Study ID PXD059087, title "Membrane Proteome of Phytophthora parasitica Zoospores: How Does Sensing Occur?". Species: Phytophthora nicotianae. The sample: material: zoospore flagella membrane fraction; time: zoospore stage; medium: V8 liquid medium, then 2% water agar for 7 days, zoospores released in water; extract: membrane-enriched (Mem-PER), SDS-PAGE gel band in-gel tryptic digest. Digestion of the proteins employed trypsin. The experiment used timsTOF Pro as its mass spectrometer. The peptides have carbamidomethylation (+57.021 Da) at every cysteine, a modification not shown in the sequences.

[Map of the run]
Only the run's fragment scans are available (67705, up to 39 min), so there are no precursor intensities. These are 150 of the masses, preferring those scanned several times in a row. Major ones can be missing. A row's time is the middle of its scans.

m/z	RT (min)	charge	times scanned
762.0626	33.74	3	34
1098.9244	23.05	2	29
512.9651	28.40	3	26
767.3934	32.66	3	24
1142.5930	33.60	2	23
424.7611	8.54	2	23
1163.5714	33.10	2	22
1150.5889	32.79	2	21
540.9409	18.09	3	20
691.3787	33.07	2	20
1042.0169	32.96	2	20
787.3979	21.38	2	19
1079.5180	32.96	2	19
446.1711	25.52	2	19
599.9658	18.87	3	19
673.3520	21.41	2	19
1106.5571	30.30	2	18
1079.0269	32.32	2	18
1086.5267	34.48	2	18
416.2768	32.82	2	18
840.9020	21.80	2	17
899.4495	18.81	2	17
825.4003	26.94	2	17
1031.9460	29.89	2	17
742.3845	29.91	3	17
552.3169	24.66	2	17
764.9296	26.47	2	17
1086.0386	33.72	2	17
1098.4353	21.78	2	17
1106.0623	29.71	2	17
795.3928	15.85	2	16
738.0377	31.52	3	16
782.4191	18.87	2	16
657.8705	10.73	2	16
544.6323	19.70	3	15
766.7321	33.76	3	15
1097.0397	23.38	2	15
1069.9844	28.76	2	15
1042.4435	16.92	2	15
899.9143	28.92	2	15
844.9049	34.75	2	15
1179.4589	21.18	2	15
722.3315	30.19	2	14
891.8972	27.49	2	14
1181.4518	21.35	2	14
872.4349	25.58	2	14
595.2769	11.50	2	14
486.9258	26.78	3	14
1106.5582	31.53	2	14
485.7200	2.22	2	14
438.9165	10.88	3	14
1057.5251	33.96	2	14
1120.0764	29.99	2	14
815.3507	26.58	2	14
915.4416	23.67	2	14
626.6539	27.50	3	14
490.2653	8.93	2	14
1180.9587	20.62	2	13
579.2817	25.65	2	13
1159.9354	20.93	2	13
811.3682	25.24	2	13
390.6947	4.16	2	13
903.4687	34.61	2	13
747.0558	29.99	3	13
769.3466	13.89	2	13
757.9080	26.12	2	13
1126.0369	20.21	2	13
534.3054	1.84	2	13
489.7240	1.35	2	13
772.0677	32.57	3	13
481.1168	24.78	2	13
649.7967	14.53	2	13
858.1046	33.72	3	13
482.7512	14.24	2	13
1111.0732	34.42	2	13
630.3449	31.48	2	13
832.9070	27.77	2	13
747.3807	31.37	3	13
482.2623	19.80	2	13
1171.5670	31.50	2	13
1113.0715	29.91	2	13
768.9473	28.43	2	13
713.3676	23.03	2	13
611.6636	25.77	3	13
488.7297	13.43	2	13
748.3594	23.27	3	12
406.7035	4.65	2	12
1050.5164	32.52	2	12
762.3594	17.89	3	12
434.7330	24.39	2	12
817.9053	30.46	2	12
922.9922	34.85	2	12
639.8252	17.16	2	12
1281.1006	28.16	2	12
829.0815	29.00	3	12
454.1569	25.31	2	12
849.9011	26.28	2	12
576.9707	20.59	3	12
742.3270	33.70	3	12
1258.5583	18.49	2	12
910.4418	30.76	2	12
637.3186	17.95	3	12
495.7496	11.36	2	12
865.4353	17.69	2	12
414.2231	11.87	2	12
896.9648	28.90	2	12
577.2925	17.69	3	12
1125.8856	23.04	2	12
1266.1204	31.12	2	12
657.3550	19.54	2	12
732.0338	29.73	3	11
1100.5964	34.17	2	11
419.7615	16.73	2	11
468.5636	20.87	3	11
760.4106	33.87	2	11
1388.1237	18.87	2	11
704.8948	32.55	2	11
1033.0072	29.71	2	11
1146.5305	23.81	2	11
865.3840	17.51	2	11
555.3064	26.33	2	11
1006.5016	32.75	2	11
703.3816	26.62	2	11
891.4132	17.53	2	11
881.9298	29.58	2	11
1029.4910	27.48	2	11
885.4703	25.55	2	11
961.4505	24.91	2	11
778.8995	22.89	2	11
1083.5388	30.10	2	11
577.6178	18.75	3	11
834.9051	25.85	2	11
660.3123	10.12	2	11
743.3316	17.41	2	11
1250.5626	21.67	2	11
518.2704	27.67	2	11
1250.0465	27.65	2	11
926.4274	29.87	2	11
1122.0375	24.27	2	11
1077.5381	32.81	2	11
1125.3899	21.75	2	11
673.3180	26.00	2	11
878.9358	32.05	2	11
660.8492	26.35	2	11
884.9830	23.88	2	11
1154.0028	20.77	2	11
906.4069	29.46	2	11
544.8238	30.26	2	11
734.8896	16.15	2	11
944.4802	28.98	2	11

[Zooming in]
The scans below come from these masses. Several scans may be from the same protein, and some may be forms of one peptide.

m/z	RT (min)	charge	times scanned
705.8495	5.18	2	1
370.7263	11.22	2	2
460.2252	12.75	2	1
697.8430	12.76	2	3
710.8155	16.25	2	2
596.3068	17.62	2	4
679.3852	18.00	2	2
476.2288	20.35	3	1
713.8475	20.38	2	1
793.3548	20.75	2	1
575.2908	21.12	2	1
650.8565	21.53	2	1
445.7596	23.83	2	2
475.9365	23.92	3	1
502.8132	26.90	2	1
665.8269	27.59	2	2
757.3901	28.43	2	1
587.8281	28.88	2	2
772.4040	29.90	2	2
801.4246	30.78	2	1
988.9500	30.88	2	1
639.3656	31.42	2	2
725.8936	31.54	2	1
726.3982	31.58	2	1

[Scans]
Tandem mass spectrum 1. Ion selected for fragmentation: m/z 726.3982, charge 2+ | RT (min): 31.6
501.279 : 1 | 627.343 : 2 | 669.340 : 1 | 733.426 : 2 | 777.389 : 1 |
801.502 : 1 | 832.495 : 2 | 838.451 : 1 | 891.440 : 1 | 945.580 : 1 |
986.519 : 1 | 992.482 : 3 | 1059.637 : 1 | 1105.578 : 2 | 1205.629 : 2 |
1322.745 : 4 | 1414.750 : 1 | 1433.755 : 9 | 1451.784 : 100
Annotation:
ion	m/z
y9	992.482
y10	1105.578
y5	501.279
y7	777.389
y8	891.440
Rank 1: VFVLTNEFPAGTR as its M+1 isotope
Posterior probability: 90%
From: Importin-9 (AM587_10014832, A0A0W8AYJ7)

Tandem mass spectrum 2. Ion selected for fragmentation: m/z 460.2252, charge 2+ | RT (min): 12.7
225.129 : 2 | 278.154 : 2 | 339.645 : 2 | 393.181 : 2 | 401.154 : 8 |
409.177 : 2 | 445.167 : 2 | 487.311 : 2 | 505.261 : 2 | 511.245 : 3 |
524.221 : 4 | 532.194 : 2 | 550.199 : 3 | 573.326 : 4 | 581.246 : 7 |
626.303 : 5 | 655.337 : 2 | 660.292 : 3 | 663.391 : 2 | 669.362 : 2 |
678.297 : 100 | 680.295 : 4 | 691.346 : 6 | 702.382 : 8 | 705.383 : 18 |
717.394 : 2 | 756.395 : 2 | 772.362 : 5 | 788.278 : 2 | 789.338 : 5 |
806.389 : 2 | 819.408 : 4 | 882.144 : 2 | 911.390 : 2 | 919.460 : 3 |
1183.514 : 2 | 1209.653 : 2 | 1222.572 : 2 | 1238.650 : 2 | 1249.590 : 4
Annotation:
ion	m/z
y6	678.297
y5	581.246
y4	524.221
y6-H2O	660.292
y2	278.154
y3	393.181
int PGMDM	532.194
Rank 1: LQPGMDMK
Posterior probability: 99%
From: Eukaryotic translation initiation factor 3 subunit L (L915_07997, W2GZA0)

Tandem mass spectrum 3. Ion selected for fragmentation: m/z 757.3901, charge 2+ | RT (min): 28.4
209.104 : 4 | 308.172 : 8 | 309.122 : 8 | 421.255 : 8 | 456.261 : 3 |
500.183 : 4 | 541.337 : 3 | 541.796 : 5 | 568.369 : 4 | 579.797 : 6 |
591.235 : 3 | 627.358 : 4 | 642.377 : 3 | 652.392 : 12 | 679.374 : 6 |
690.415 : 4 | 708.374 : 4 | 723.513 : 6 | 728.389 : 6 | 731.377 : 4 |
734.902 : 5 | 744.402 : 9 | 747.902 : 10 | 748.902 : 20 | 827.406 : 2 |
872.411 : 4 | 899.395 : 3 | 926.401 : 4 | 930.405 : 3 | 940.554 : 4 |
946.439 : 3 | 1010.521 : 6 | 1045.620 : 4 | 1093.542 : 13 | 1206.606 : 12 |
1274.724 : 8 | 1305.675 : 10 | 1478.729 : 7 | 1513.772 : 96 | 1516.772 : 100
Annotation:
ion	m/z
prec	1513.772
y10	1206.606
y11	1305.675
b3	308.172
b4	421.255
b2	209.104
y7-NH3	872.411
Rank 1: AHVLFGDYYTSLK
Posterior probability: 90%
From: Eukaryotic translation initiation factor 3 subunit L (L915_07997, W2GZA0)

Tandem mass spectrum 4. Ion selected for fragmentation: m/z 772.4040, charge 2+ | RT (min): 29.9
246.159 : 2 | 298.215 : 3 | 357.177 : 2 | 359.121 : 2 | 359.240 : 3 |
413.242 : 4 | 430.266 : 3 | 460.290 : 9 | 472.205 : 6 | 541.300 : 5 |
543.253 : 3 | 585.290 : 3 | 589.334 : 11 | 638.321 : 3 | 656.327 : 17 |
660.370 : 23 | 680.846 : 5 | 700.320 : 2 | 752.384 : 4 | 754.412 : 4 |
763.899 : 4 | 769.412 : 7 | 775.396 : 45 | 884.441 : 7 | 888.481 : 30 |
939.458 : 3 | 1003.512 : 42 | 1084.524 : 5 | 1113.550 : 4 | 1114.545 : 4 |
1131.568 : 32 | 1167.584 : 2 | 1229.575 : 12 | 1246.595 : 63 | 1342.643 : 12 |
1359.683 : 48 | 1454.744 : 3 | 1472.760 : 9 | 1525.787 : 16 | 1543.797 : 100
Annotation:
ion	m/z
prec	1543.797
y11	1246.595
y12	1359.683
y7	775.396
y9	1003.512
y10	1131.568
y8	888.481
y6	660.370
b6	656.327
y12-NH3	1342.643
y11-NH3	1229.575
y5	589.334
y4	460.290
y13	1472.760
b8	884.441
b7	769.412
int IDQD	472.205
b5	541.300
b10	1084.524
y10-NH3	1114.545
b4	413.242
y10-H2O	1113.550
prec-NH3^2+	763.899
b7-NH3	752.384
y3	359.240
b6-H2O	638.321
b3	298.215
y13-H2O	1454.744
int DQD	359.121
int IDQ	357.177
y2	246.159
Rank 1: ALIDQDLDAETIAR
Posterior probability: 99%
From: ATP-dependent protease hslV (AM587_10007019, W2K7Q6)

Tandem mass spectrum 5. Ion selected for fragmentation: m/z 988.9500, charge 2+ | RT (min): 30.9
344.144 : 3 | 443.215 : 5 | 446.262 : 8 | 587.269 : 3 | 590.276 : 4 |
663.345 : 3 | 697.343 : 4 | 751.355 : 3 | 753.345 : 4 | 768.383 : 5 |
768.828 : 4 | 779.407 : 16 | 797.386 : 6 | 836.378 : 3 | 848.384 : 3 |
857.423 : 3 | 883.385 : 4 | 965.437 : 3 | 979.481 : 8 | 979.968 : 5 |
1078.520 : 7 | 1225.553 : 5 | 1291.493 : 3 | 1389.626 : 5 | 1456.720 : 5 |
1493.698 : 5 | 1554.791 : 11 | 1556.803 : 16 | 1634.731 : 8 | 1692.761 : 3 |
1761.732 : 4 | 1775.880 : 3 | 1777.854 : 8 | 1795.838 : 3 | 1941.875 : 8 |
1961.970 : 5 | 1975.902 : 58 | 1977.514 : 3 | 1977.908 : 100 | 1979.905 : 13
Annotation: no ion series assigned
Rank 1: unknown

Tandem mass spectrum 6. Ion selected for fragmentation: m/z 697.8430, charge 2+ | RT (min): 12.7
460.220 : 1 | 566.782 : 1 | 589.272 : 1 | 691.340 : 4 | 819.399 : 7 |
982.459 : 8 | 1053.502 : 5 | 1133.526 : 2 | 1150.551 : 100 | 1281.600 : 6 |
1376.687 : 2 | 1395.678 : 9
Annotation:
ion	m/z
y10	1150.551
y8	982.459
y7	819.399
y11	1281.600
y9	1053.502
y6	691.340
y10-NH3	1133.526
int PAYQ	460.220
y10-H2O^2+	566.782
Rank 1: IMPAYQEQGTTR
Posterior probability: 99%
From: MHD domain-containing protein (L914_00285, W2JXT8)

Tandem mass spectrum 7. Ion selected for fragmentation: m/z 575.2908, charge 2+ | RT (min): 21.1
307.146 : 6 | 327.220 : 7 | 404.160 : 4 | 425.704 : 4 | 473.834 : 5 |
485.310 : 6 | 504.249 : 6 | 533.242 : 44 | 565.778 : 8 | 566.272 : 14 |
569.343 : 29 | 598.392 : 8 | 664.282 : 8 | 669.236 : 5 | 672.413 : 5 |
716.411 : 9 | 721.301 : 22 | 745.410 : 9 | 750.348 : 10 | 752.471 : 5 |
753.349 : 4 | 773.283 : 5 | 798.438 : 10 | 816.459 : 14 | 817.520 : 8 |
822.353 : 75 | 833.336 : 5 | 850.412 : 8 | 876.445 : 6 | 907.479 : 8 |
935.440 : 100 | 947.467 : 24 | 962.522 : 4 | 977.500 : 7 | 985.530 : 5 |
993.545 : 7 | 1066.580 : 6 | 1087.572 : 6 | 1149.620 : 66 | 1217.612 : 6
Annotation:
ion	m/z
y8	935.440
y7	822.353
y4	533.242
y6	721.301
y5	664.282
y2	307.146
Rank 1: TLLTGMPECK
Posterior probability: 99%
From: MHD domain-containing protein (L914_00285, W2JXT8)

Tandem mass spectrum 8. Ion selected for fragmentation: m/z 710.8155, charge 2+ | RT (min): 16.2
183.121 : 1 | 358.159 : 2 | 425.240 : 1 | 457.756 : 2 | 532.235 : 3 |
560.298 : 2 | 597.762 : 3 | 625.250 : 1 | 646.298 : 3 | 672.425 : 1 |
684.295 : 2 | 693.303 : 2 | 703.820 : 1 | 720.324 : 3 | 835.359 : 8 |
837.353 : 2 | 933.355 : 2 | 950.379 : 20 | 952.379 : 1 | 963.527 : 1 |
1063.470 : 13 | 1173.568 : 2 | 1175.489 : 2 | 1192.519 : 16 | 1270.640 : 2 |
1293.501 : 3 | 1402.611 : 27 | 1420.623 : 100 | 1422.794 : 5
Annotation:
ion	m/z
prec	1420.623
y7	950.379
y9	1192.519
y8	1063.470
y6	835.359
y8^2+	532.235
y5	720.324
y10^2+	646.298
y9-NH3	1175.489
b3	358.159
y4	560.298
y7-NH3	933.355
Rank 1: EVEIDDCTFHR
Posterior probability: 99%
From: MHD domain-containing protein (L914_00285, W2JXT8)

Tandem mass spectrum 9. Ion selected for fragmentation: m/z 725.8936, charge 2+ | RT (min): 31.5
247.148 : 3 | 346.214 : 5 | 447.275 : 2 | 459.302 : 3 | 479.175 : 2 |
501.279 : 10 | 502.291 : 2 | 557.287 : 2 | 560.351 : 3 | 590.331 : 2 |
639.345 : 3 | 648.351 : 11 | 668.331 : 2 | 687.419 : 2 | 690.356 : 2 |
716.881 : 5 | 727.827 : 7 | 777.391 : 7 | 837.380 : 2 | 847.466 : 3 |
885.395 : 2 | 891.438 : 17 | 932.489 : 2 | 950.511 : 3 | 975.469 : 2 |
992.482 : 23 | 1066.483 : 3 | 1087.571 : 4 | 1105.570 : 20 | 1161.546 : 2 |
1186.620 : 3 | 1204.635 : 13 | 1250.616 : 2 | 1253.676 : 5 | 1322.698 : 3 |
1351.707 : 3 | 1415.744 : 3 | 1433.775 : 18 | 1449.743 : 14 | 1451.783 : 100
Annotation:
ion	m/z
y9	992.482
y10	1105.570
y8	891.438
y11	1204.635
y6	648.351
y5	501.279
y7	777.391
b3	346.214
prec-H2O^2+	716.881
y10-H2O	1087.571
y11-H2O	1186.620
b2	247.148
b4	459.302
b8	950.511
y12	1351.707
b5	560.351
b8-H2O	932.489
y9-NH3	975.469
Rank 1: VFVLTNEFPAGTR
Posterior probability: 99%
From: Importin-9 (AM587_10014832, A0A0W8AYJ7)

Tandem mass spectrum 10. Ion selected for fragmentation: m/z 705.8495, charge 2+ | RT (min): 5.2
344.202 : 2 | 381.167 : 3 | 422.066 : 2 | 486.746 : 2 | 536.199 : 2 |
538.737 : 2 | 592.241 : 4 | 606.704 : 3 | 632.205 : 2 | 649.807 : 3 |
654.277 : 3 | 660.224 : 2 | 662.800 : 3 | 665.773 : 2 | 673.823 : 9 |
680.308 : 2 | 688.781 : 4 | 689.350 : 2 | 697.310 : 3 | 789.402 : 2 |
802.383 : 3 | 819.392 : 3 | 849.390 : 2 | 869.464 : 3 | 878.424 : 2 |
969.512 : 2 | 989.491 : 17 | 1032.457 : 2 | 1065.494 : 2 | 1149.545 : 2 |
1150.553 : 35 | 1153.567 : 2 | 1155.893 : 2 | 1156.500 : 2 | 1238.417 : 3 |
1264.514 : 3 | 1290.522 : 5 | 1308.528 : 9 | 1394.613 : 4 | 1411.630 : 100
Annotation:
ion	m/z
y10	1150.553
y7-NH3	802.383
y7	819.392
b7	849.390
Rank 1: IM(ox)PAYQEQGTTR
Posterior probability: 80%
Also possible: other 20%
From: MHD domain-containing protein (L914_00285, W2JXT8), if the peptide is right

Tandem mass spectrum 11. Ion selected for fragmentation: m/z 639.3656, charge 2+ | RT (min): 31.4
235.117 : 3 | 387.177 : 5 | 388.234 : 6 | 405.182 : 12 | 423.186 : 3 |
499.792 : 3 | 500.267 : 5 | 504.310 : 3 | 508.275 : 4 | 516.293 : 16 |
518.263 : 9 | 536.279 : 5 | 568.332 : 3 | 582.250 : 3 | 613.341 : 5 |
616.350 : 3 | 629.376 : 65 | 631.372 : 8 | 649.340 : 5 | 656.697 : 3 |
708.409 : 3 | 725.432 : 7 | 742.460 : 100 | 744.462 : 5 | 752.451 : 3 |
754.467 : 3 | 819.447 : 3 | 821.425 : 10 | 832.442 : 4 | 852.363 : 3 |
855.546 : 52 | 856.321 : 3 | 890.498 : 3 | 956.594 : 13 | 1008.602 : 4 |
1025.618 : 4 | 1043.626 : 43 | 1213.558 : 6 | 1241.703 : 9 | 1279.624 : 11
Annotation:
ion	m/z
y6	742.460
y5	629.376
y7	855.546
y9	1043.626
y4	516.293
y8	956.594
b4-H2O	405.182
b5-H2O	518.263
y6-NH3	725.432
y3	388.234
b5	536.279
y9-H2O	1025.618
b4	423.186
b8	890.498
Rank 1: SFSTIILQVNR
Posterior probability: 99%
From: Eukaryotic translation initiation factor 3 subunit L (L915_07997, W2GZA0)

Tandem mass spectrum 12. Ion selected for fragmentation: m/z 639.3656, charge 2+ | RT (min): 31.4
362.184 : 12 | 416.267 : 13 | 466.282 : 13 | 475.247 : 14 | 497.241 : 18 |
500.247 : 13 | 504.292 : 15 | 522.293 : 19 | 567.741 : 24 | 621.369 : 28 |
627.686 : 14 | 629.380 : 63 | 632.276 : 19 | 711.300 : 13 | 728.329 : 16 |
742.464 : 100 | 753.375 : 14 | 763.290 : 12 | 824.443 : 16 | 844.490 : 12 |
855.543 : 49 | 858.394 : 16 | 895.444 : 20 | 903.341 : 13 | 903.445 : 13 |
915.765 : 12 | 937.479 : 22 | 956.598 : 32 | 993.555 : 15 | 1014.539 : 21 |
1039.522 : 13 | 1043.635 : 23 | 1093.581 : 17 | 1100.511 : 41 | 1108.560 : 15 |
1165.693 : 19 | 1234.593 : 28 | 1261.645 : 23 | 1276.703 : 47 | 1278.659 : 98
Same precursor as scan 11 and at about the same time. Shared peaks include that scan's y5, y6, y7, y8 and y9.
Annotation:
ion	m/z
y6	742.464
y5	629.380
y7	855.543
y8	956.598
y9	1043.635
Rank 1: SFSTIILQVNR
Posterior probability: 99%
From: Eukaryotic translation initiation factor 3 subunit L (L915_07997, W2GZA0)

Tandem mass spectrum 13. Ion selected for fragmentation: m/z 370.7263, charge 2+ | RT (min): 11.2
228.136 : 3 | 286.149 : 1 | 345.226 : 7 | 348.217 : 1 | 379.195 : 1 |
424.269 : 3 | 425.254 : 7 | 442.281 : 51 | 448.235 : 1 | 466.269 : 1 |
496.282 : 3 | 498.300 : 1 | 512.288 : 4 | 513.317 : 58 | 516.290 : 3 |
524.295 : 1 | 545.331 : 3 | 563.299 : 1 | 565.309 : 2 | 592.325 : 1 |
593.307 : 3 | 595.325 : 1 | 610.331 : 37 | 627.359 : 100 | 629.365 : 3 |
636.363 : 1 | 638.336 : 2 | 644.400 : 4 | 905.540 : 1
Annotation:
ion	m/z
y6	627.359
y5	513.317
y4	442.281
y6-NH3	610.331
y3	345.226
y4-NH3	425.254
y4-H2O	424.269
y5-NH3	496.282
b2	228.136
b4-NH3	379.195
Rank 1: INAPIGR
Posterior probability: 85%
Also possible: other 15%
From: MHD domain-containing protein (L914_00285, W2JXT8)

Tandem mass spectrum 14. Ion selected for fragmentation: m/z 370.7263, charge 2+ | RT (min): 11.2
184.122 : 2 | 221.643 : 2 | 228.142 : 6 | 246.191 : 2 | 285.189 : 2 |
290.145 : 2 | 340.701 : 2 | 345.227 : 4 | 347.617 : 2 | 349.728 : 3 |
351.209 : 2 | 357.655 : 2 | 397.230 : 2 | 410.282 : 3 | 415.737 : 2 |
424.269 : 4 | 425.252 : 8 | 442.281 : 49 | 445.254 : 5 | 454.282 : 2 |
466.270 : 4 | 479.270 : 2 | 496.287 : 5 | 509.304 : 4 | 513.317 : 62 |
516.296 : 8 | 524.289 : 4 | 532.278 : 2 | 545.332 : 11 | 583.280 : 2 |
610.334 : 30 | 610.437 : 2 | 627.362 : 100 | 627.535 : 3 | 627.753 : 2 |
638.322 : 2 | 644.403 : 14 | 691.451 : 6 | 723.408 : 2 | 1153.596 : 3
The same precursor as scan 13 and at about the same time. Shared peaks include that scan's y3, y4, y5 and y6.
Annotation:
ion	m/z
y6	627.362
y5	513.317
y4	442.281
y6-NH3	610.334
y4-NH3	425.252
y5-NH3	496.287
y3	345.227
y4-H2O	424.269
y4^2+	221.643
Rank 1: INAPIGR
Posterior probability: 95%
From: MHD domain-containing protein (L914_00285, W2JXT8)

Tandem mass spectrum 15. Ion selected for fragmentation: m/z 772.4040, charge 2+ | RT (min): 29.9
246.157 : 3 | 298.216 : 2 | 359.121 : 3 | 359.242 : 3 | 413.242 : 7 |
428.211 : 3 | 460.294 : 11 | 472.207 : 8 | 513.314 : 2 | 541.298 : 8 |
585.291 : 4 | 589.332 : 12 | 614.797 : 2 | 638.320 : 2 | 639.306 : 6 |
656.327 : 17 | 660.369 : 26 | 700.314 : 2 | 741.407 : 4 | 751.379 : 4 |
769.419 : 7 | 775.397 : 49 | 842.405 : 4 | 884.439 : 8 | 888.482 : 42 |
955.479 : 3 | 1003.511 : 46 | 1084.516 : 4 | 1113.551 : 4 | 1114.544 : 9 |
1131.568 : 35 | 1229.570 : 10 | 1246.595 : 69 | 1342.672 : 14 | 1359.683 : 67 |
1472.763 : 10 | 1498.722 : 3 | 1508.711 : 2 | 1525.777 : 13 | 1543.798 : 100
The same precursor as scan 4 and at about the same time. The peaks in common include that scan's y6, y7, y8, y9, y10, y11, y12 and y13.
Annotation:
ion	m/z
prec	1543.798
y11	1246.595
y12	1359.683
y7	775.397
y9	1003.511
y8	888.482
y10	1131.568
y6	660.369
b6	656.327
y5	589.332
y4	460.294
y13	1472.763
y11-NH3	1229.570
y10-NH3	1114.544
int IDQD	472.207
b5	541.298
b8	884.439
b7	769.419
b4	413.242
b6-NH3	639.306
b10	1084.516
y10-H2O	1113.551
b9	955.479
int DQD	359.121
y3	359.242
y2	246.157
b6-H2O	638.320
y11-H2O^2+	614.797
b3	298.216
Rank 1: ALIDQDLDAETIAR
Posterior probability: 99%
From: ATP-dependent protease hslV (AM587_10007019, W2K7Q6)

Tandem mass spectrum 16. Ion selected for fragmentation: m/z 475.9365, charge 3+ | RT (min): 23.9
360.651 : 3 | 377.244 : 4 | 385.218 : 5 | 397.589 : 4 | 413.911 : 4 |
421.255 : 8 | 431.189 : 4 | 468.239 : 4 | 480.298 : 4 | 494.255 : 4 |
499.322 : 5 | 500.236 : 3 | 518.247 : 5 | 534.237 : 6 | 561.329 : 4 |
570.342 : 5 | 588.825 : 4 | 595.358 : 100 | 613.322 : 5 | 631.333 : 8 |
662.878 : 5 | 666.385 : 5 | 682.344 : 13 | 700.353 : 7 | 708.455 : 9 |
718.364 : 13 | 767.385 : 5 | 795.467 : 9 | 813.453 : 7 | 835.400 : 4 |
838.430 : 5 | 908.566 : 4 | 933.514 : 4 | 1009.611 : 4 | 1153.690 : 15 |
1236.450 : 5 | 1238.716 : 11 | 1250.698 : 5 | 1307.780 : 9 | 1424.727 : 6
Annotation:
ion	m/z
y5	595.358
b11-H2O^2+	631.333
y7	813.453
b5	613.322
b3	385.218
y6	666.385
Rank 1: VREVEFAHTIPK
Posterior probability: 45%
Also possible: other 55%
From: 4-coumarate--CoA ligase 2 (AM587_10016097, A0A0W8CH90), if the peptide is right

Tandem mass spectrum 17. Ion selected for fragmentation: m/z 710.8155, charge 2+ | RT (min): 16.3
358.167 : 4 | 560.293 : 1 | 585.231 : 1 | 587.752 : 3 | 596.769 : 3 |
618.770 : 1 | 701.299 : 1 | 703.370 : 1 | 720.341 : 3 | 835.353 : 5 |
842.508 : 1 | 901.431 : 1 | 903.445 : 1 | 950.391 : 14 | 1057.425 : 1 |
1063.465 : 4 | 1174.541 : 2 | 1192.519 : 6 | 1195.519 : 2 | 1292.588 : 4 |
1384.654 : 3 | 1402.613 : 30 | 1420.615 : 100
Same precursor as scan 8 and at about the same time. The peaks in common include scan 8's b3, y4, y6, y7, y8 and y9.
Annotation:
ion	m/z
prec	1420.615
y7	950.391
y9	1192.519
y6	835.353
b3	358.167
y8	1063.465
y9-H2O^2+	587.752
y4	560.293
b6	701.299
Rank 1: EVEIDDCTFHR
Posterior probability: 99%
From: MHD domain-containing protein (L914_00285, W2JXT8)

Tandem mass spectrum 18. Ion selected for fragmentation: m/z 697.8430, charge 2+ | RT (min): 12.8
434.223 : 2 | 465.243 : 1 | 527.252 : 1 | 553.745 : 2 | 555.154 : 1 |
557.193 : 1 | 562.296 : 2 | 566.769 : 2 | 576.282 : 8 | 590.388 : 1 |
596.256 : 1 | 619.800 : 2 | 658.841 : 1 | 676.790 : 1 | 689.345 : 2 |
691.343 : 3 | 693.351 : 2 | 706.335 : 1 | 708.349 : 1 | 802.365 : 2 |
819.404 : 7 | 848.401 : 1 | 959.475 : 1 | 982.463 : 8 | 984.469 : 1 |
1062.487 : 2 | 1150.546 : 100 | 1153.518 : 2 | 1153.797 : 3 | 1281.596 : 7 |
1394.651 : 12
Same precursor as scan 6 and at about the same time. Recurring here: scan 6's y6, y7, y8, y10 and y11.
Annotation:
ion	m/z
y10	1150.546
y8	982.463
b5	576.282
y11	1281.596
y7	819.404
y6	691.343
y10-H2O^2+	566.769
y7-NH3	802.365
y5	562.296
y9^2+	527.252
Rank 1: IMPAYQEQGTTR
Posterior probability: 99%
From: MHD domain-containing protein (L914_00285, W2JXT8)

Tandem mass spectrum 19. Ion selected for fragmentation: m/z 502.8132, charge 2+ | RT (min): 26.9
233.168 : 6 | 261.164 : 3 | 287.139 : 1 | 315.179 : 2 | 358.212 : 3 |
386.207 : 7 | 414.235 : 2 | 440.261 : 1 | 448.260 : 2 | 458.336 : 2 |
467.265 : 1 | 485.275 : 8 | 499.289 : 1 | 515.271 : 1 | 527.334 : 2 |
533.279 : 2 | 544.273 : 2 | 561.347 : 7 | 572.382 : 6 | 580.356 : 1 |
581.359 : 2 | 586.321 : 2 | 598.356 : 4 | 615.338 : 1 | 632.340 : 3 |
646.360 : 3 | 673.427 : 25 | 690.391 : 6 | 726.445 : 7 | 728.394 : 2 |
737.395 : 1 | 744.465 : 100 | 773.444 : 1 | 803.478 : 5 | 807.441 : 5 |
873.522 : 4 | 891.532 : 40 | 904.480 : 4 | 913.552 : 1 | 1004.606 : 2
Annotation:
ion	m/z
y7	744.465
y8	891.532
y6	673.427
int ATNV	386.207
y5	572.382
a2	233.168
y8-H2O	873.522
b2	261.164
b6	646.360
y4	458.336
int TNVV	414.235
int ATN	287.139
Rank 1: LFATNVVIK
Posterior probability: 99%
From: MHD domain-containing protein (L914_00285, W2JXT8)
Looks chimeric with: SNLELGMLK, 2+, precursor 502.78. Ions: y4 448.260, y5 561.347, y6 690.391, y7 803.478

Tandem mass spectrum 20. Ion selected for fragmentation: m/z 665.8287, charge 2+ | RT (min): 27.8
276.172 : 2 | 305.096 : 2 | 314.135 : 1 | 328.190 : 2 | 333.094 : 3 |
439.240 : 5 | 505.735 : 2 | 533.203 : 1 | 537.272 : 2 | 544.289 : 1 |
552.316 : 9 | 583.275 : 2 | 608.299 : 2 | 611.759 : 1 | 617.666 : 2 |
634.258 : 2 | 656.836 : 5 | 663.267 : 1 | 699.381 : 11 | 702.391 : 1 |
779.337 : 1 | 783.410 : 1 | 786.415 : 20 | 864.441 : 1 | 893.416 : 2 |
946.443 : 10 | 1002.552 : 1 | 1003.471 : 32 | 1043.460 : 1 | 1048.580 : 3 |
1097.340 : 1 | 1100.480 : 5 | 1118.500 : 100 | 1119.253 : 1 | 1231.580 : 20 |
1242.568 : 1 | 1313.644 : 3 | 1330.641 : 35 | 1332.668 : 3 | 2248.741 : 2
Annotation:
ion	m/z
y9	1118.500
prec	1330.641
y8	1003.471
y6	786.415
y10	1231.580
y5	699.381
y7	946.443
y4	552.316
y9-H2O	1100.480
b3	328.190
y2	276.172
b7	779.337
Rank 1: VIDGCSFLYTR
Posterior probability: 99%
From: MHD domain-containing protein (L914_00285, W2JXT8)

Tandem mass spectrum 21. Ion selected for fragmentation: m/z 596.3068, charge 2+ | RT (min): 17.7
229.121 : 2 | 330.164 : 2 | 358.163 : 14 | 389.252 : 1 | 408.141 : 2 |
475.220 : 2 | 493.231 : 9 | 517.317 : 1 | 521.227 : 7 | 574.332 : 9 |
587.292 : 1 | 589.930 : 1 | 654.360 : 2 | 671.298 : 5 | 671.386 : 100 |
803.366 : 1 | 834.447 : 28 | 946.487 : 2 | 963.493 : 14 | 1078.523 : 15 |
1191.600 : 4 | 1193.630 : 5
Annotation:
ion	m/z
y6	671.386
y7	834.447
y9	1078.523
y8	963.493
b3	358.163
a4	493.231
y5	574.332
b4	521.227
prec	1191.600
b2	229.121
int DEY	408.141
a3	330.164
y6-NH3	654.360
y4	517.317
b7	803.366
y3	389.252
Rank 1: LDEYPGQLTR
Posterior probability: 99%
From: ATP-dependent protease hslV (AM587_10007019, W2K7Q6)

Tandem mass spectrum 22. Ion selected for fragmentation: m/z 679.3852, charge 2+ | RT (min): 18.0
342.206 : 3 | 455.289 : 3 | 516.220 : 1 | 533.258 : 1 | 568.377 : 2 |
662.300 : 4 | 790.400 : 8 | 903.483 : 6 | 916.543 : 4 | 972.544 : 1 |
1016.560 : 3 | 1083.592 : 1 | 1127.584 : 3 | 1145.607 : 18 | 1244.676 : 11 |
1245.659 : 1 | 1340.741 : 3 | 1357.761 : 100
Annotation:
ion	m/z
prec	1357.761
y10	1145.607
y11	1244.676
y7	790.400
y8	903.483
y6	662.300
b3	342.206
b4	455.289
y9	1016.560
y10-H2O	1127.584
b5	568.377
b9	1083.592
y5	533.258
Rank 1: IVEILKEEEGAK
Posterior probability: 99%
From: Eukaryotic translation initiation factor 3 subunit L (L915_07997, W2GZA0)

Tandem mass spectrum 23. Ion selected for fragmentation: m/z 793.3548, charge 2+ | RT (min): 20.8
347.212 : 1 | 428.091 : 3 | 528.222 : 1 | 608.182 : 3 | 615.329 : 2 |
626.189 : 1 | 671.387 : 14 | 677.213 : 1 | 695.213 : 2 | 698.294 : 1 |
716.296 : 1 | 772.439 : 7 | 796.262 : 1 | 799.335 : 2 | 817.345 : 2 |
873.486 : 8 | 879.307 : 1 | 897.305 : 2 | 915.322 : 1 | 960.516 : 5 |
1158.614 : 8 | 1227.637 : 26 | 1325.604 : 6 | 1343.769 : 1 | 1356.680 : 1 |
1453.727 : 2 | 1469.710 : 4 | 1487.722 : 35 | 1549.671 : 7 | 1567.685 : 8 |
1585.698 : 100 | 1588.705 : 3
Annotation:
ion	m/z
prec	1585.698
y12	1325.604
Rank 1: MEAIMRCGGGNDFK
Posterior probability: 60%
Also possible: other 40%
From: Uncharacterized protein (L914_09810, W2N8S8), if the peptide is right

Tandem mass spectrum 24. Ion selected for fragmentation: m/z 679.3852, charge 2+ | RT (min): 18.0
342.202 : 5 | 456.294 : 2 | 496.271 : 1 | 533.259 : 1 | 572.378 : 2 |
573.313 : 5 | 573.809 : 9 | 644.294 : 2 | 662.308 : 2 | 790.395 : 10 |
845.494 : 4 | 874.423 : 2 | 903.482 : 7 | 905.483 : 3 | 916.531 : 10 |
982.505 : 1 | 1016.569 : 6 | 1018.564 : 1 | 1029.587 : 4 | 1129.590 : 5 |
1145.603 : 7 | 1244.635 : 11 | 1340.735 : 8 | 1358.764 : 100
The same precursor as scan 22 and at about the same time. The peaks in common include scan 22's b3, y5, y6, y7, y8, y9 and y10.
Annotation:
ion	m/z
y7	790.395
y10	1145.603
y8	903.482
y9	1016.569
y10^2+	573.313
b3	342.202
y6	662.308
y6-H2O	644.294
y5	533.259
Rank 1: IVEILKEEEGAK
Posterior probability: 99%
From: Eukaryotic translation initiation factor 3 subunit L (L915_07997, W2GZA0)

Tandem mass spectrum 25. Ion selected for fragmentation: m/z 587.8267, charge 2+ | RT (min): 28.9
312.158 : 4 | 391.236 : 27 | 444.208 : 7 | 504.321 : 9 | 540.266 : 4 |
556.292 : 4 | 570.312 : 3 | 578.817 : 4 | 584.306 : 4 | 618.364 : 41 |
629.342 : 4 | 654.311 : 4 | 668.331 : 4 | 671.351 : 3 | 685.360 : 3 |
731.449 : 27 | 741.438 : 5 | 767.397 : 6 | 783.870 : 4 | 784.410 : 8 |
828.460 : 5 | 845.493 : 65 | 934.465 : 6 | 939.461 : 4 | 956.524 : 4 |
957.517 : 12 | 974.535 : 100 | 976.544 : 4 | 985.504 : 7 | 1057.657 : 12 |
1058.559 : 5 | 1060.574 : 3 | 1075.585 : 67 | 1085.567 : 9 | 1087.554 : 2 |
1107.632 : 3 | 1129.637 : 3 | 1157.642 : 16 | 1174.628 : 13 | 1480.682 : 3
Annotation:
ion	m/z
y8	974.535
y9	1075.585
y7	845.493
y5	618.364
y3	391.236
y6	731.449
y8-NH3	957.517
y4	504.321
b4	444.208
b7-NH3	767.397
y7-NH3	828.460
y9-NH3	1058.559
b6-NH3	654.311
y8-H2O	956.524
b3-H2O	312.158
b5-NH3	540.266
Rank 1: VTENINLPFK
Posterior probability: 99%
From: MHD domain-containing protein (L914_00285, W2JXT8)

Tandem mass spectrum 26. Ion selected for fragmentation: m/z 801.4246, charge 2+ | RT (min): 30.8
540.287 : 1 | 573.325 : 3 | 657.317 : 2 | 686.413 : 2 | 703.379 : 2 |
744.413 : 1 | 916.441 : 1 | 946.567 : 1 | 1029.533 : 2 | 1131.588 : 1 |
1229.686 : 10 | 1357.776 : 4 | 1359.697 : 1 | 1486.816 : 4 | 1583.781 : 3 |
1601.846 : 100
Annotation:
ion	m/z
prec	1601.846
y11	1229.686
y12	1357.776
y13	1486.816
y5	573.325
b9	1029.533
y6	686.413
y8	946.567
b8	916.441
Rank 1: DEKPADFLLPETVK
Posterior probability: 90%
From: Eukaryotic translation initiation factor 3 subunit L (L915_07997, W2GZA0)

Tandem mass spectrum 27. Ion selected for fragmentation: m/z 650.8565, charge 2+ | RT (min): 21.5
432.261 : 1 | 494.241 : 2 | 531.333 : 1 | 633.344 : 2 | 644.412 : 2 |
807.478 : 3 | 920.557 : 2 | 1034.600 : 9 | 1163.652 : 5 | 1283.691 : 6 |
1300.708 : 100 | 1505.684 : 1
Annotation:
ion	m/z
prec	1300.708
y9	1034.600
y10	1163.652
y7	807.478
y6	644.412
y8	920.557
b4	494.241
y4	432.261
y5	531.333
Rank 1: HENLYLVAVSR
Posterior probability: 99%
From: MHD domain-containing protein (L914_00285, W2JXT8)

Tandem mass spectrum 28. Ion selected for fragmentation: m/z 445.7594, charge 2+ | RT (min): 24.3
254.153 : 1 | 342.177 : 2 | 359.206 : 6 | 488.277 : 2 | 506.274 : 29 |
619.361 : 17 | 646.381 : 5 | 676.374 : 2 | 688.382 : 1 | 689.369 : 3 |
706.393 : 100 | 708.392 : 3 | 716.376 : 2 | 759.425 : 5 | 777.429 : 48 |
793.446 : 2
Annotation:
ion	m/z
y6	706.393
y7	777.429
y4	506.274
y5	619.361
y3	359.206
y7-H2O	759.425
y6-NH3	689.369
y3-NH3	342.177
y6-H2O	688.382
b3-H2O	254.153
Rank 1: LASLFSPR
Posterior probability: 99%
From: MHD domain-containing protein (L914_00285, W2JXT8)

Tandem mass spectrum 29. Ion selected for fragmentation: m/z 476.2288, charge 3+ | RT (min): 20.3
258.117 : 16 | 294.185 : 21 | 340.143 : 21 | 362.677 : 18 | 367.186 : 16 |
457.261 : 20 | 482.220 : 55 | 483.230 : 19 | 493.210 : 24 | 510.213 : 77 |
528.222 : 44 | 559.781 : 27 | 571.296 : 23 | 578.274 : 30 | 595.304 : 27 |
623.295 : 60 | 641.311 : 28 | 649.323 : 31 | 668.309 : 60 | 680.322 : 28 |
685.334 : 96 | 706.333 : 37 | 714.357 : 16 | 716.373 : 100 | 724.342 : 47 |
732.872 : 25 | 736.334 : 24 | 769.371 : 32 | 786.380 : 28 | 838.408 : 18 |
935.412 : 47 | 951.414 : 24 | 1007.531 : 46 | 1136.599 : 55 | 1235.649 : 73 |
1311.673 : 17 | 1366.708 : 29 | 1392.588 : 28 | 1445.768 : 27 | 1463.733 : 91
Annotation:
ion	m/z
y5	685.334
b4-H2O	510.213
y5-NH3	668.309
b5-H2O	623.295
b6-H2O	724.342
b4	528.222
y10^2+	649.323
b5	641.311
y6	786.380
int TNNY	493.210
y4	571.296
y2	294.185
b6-H2O^2+	362.677
Rank 1: EFHNLTNNYFK
Posterior probability: 99%
From: Eukaryotic translation initiation factor 3 subunit L (L915_07997, W2GZA0)
Looks chimeric with: ALQEPMVEYKPSFHTK, 4+, precursor 477.00. Ions: y6 716.373, y8 1007.531, y10 1235.649, y12 1463.733

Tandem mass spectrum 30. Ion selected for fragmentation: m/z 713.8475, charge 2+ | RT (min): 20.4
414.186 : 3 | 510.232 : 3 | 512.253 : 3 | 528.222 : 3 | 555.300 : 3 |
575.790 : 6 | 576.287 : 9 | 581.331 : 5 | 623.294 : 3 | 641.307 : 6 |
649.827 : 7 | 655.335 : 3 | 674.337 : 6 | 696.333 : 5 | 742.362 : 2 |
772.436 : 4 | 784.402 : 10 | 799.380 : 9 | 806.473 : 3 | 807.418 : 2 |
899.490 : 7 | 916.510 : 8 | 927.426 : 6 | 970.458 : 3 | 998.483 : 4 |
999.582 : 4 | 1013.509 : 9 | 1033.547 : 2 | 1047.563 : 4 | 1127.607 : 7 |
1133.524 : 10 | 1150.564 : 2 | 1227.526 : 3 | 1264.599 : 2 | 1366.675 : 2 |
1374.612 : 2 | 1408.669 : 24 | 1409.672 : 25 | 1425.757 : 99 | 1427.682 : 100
Annotation:
ion	m/z
y8	1013.509
b5	641.307
y9^2+	575.790
b4	528.222
b5-H2O	623.294
b6	742.362
y9	1150.564
Rank 1: EFHNLTNNYFK
Posterior probability: 90%
From: Eukaryotic translation initiation factor 3 subunit L (L915_07997, W2GZA0)

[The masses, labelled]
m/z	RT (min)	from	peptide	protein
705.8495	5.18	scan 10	IM(ox)PAYQEQGTTR (uncertain)	MHD domain-containing protein (W2JXT8), if the peptide is right
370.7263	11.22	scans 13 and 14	INAPIGR	MHD domain-containing protein (W2JXT8)
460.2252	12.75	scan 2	LQPGMDMK	Eukaryotic translation initiation factor 3 subunit L (W2GZA0)
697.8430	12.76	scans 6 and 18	IMPAYQEQGTTR	MHD domain-containing protein (W2JXT8)
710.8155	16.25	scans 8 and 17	EVEIDDCTFHR	MHD domain-containing protein (W2JXT8)
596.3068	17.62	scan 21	LDEYPGQLTR	ATP-dependent protease hslV (W2K7Q6)
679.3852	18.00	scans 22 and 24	IVEILKEEEGAK	Eukaryotic translation initiation factor 3 subunit L (W2GZA0)
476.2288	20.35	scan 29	EFHNLTNNYFK	Eukaryotic translation initiation factor 3 subunit L (W2GZA0)
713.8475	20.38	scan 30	EFHNLTNNYFK	Eukaryotic translation initiation factor 3 subunit L (W2GZA0)
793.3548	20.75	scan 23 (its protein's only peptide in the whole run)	MEAIMRCGGGNDFK (uncertain)	Uncharacterized protein (W2N8S8), if the peptide is right (rests on one peptide)
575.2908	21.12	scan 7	TLLTGMPECK	MHD domain-containing protein (W2JXT8)
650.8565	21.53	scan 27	HENLYLVAVSR	MHD domain-containing protein (W2JXT8)
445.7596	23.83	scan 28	LASLFSPR	MHD domain-containing protein (W2JXT8)
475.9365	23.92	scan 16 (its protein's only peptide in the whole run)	VREVEFAHTIPK (only a guess)	4-coumarate--CoA ligase 2 (A0A0W8CH90), if the peptide is right (rests on one peptide)
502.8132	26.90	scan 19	LFATNVVIK	MHD domain-containing protein (W2JXT8)
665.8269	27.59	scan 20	VIDGCSFLYTR	MHD domain-containing protein (W2JXT8)
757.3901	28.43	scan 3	AHVLFGDYYTSLK	Eukaryotic translation initiation factor 3 subunit L (W2GZA0)
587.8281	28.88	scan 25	VTENINLPFK	MHD domain-containing protein (W2JXT8)
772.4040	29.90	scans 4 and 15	ALIDQDLDAETIAR	ATP-dependent protease hslV (W2K7Q6)
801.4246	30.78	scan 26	DEKPADFLLPETVK	Eukaryotic translation initiation factor 3 subunit L (W2GZA0)
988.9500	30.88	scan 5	unknown	-
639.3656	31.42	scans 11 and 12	SFSTIILQVNR	Eukaryotic translation initiation factor 3 subunit L (W2GZA0)
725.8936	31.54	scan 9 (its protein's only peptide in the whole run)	VFVLTNEFPAGTR	Importin-9 (A0A0W8AYJ7) (rests on one peptide)
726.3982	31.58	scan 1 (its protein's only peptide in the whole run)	VFVLTNEFPAGTR as its M+1 isotope	Importin-9 (A0A0W8AYJ7) (rests on one peptide)

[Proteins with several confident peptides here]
- Scans 2, 3, 11, 12, 22, 24, 26, 29 and 30: 6 peptides of Eukaryotic translation initiation factor 3 subunit L (L915_07997, W2GZA0). These scans cover residues 6-19, 44-54, 90-97, 183-194, 214-226 and 279-289 of its 490 residues.
- Scans 4, 15 and 21: 2 peptides of ATP-dependent protease hslV (AM587_10007019, W2K7Q6). These scans cover residues 105-114 and 176-189 of its 224 residues.
- Scans 6, 7, 8, 13, 14, 17, 18, 19, 20, 25, 27 and 28: 9 peptides of MHD domain-containing protein (L914_00285, W2JXT8). These scans cover residues 50-71, 208-217, 245-255, 284-305, 312-328 and 340-346 of its 437 residues. Scan 10 may belong here too.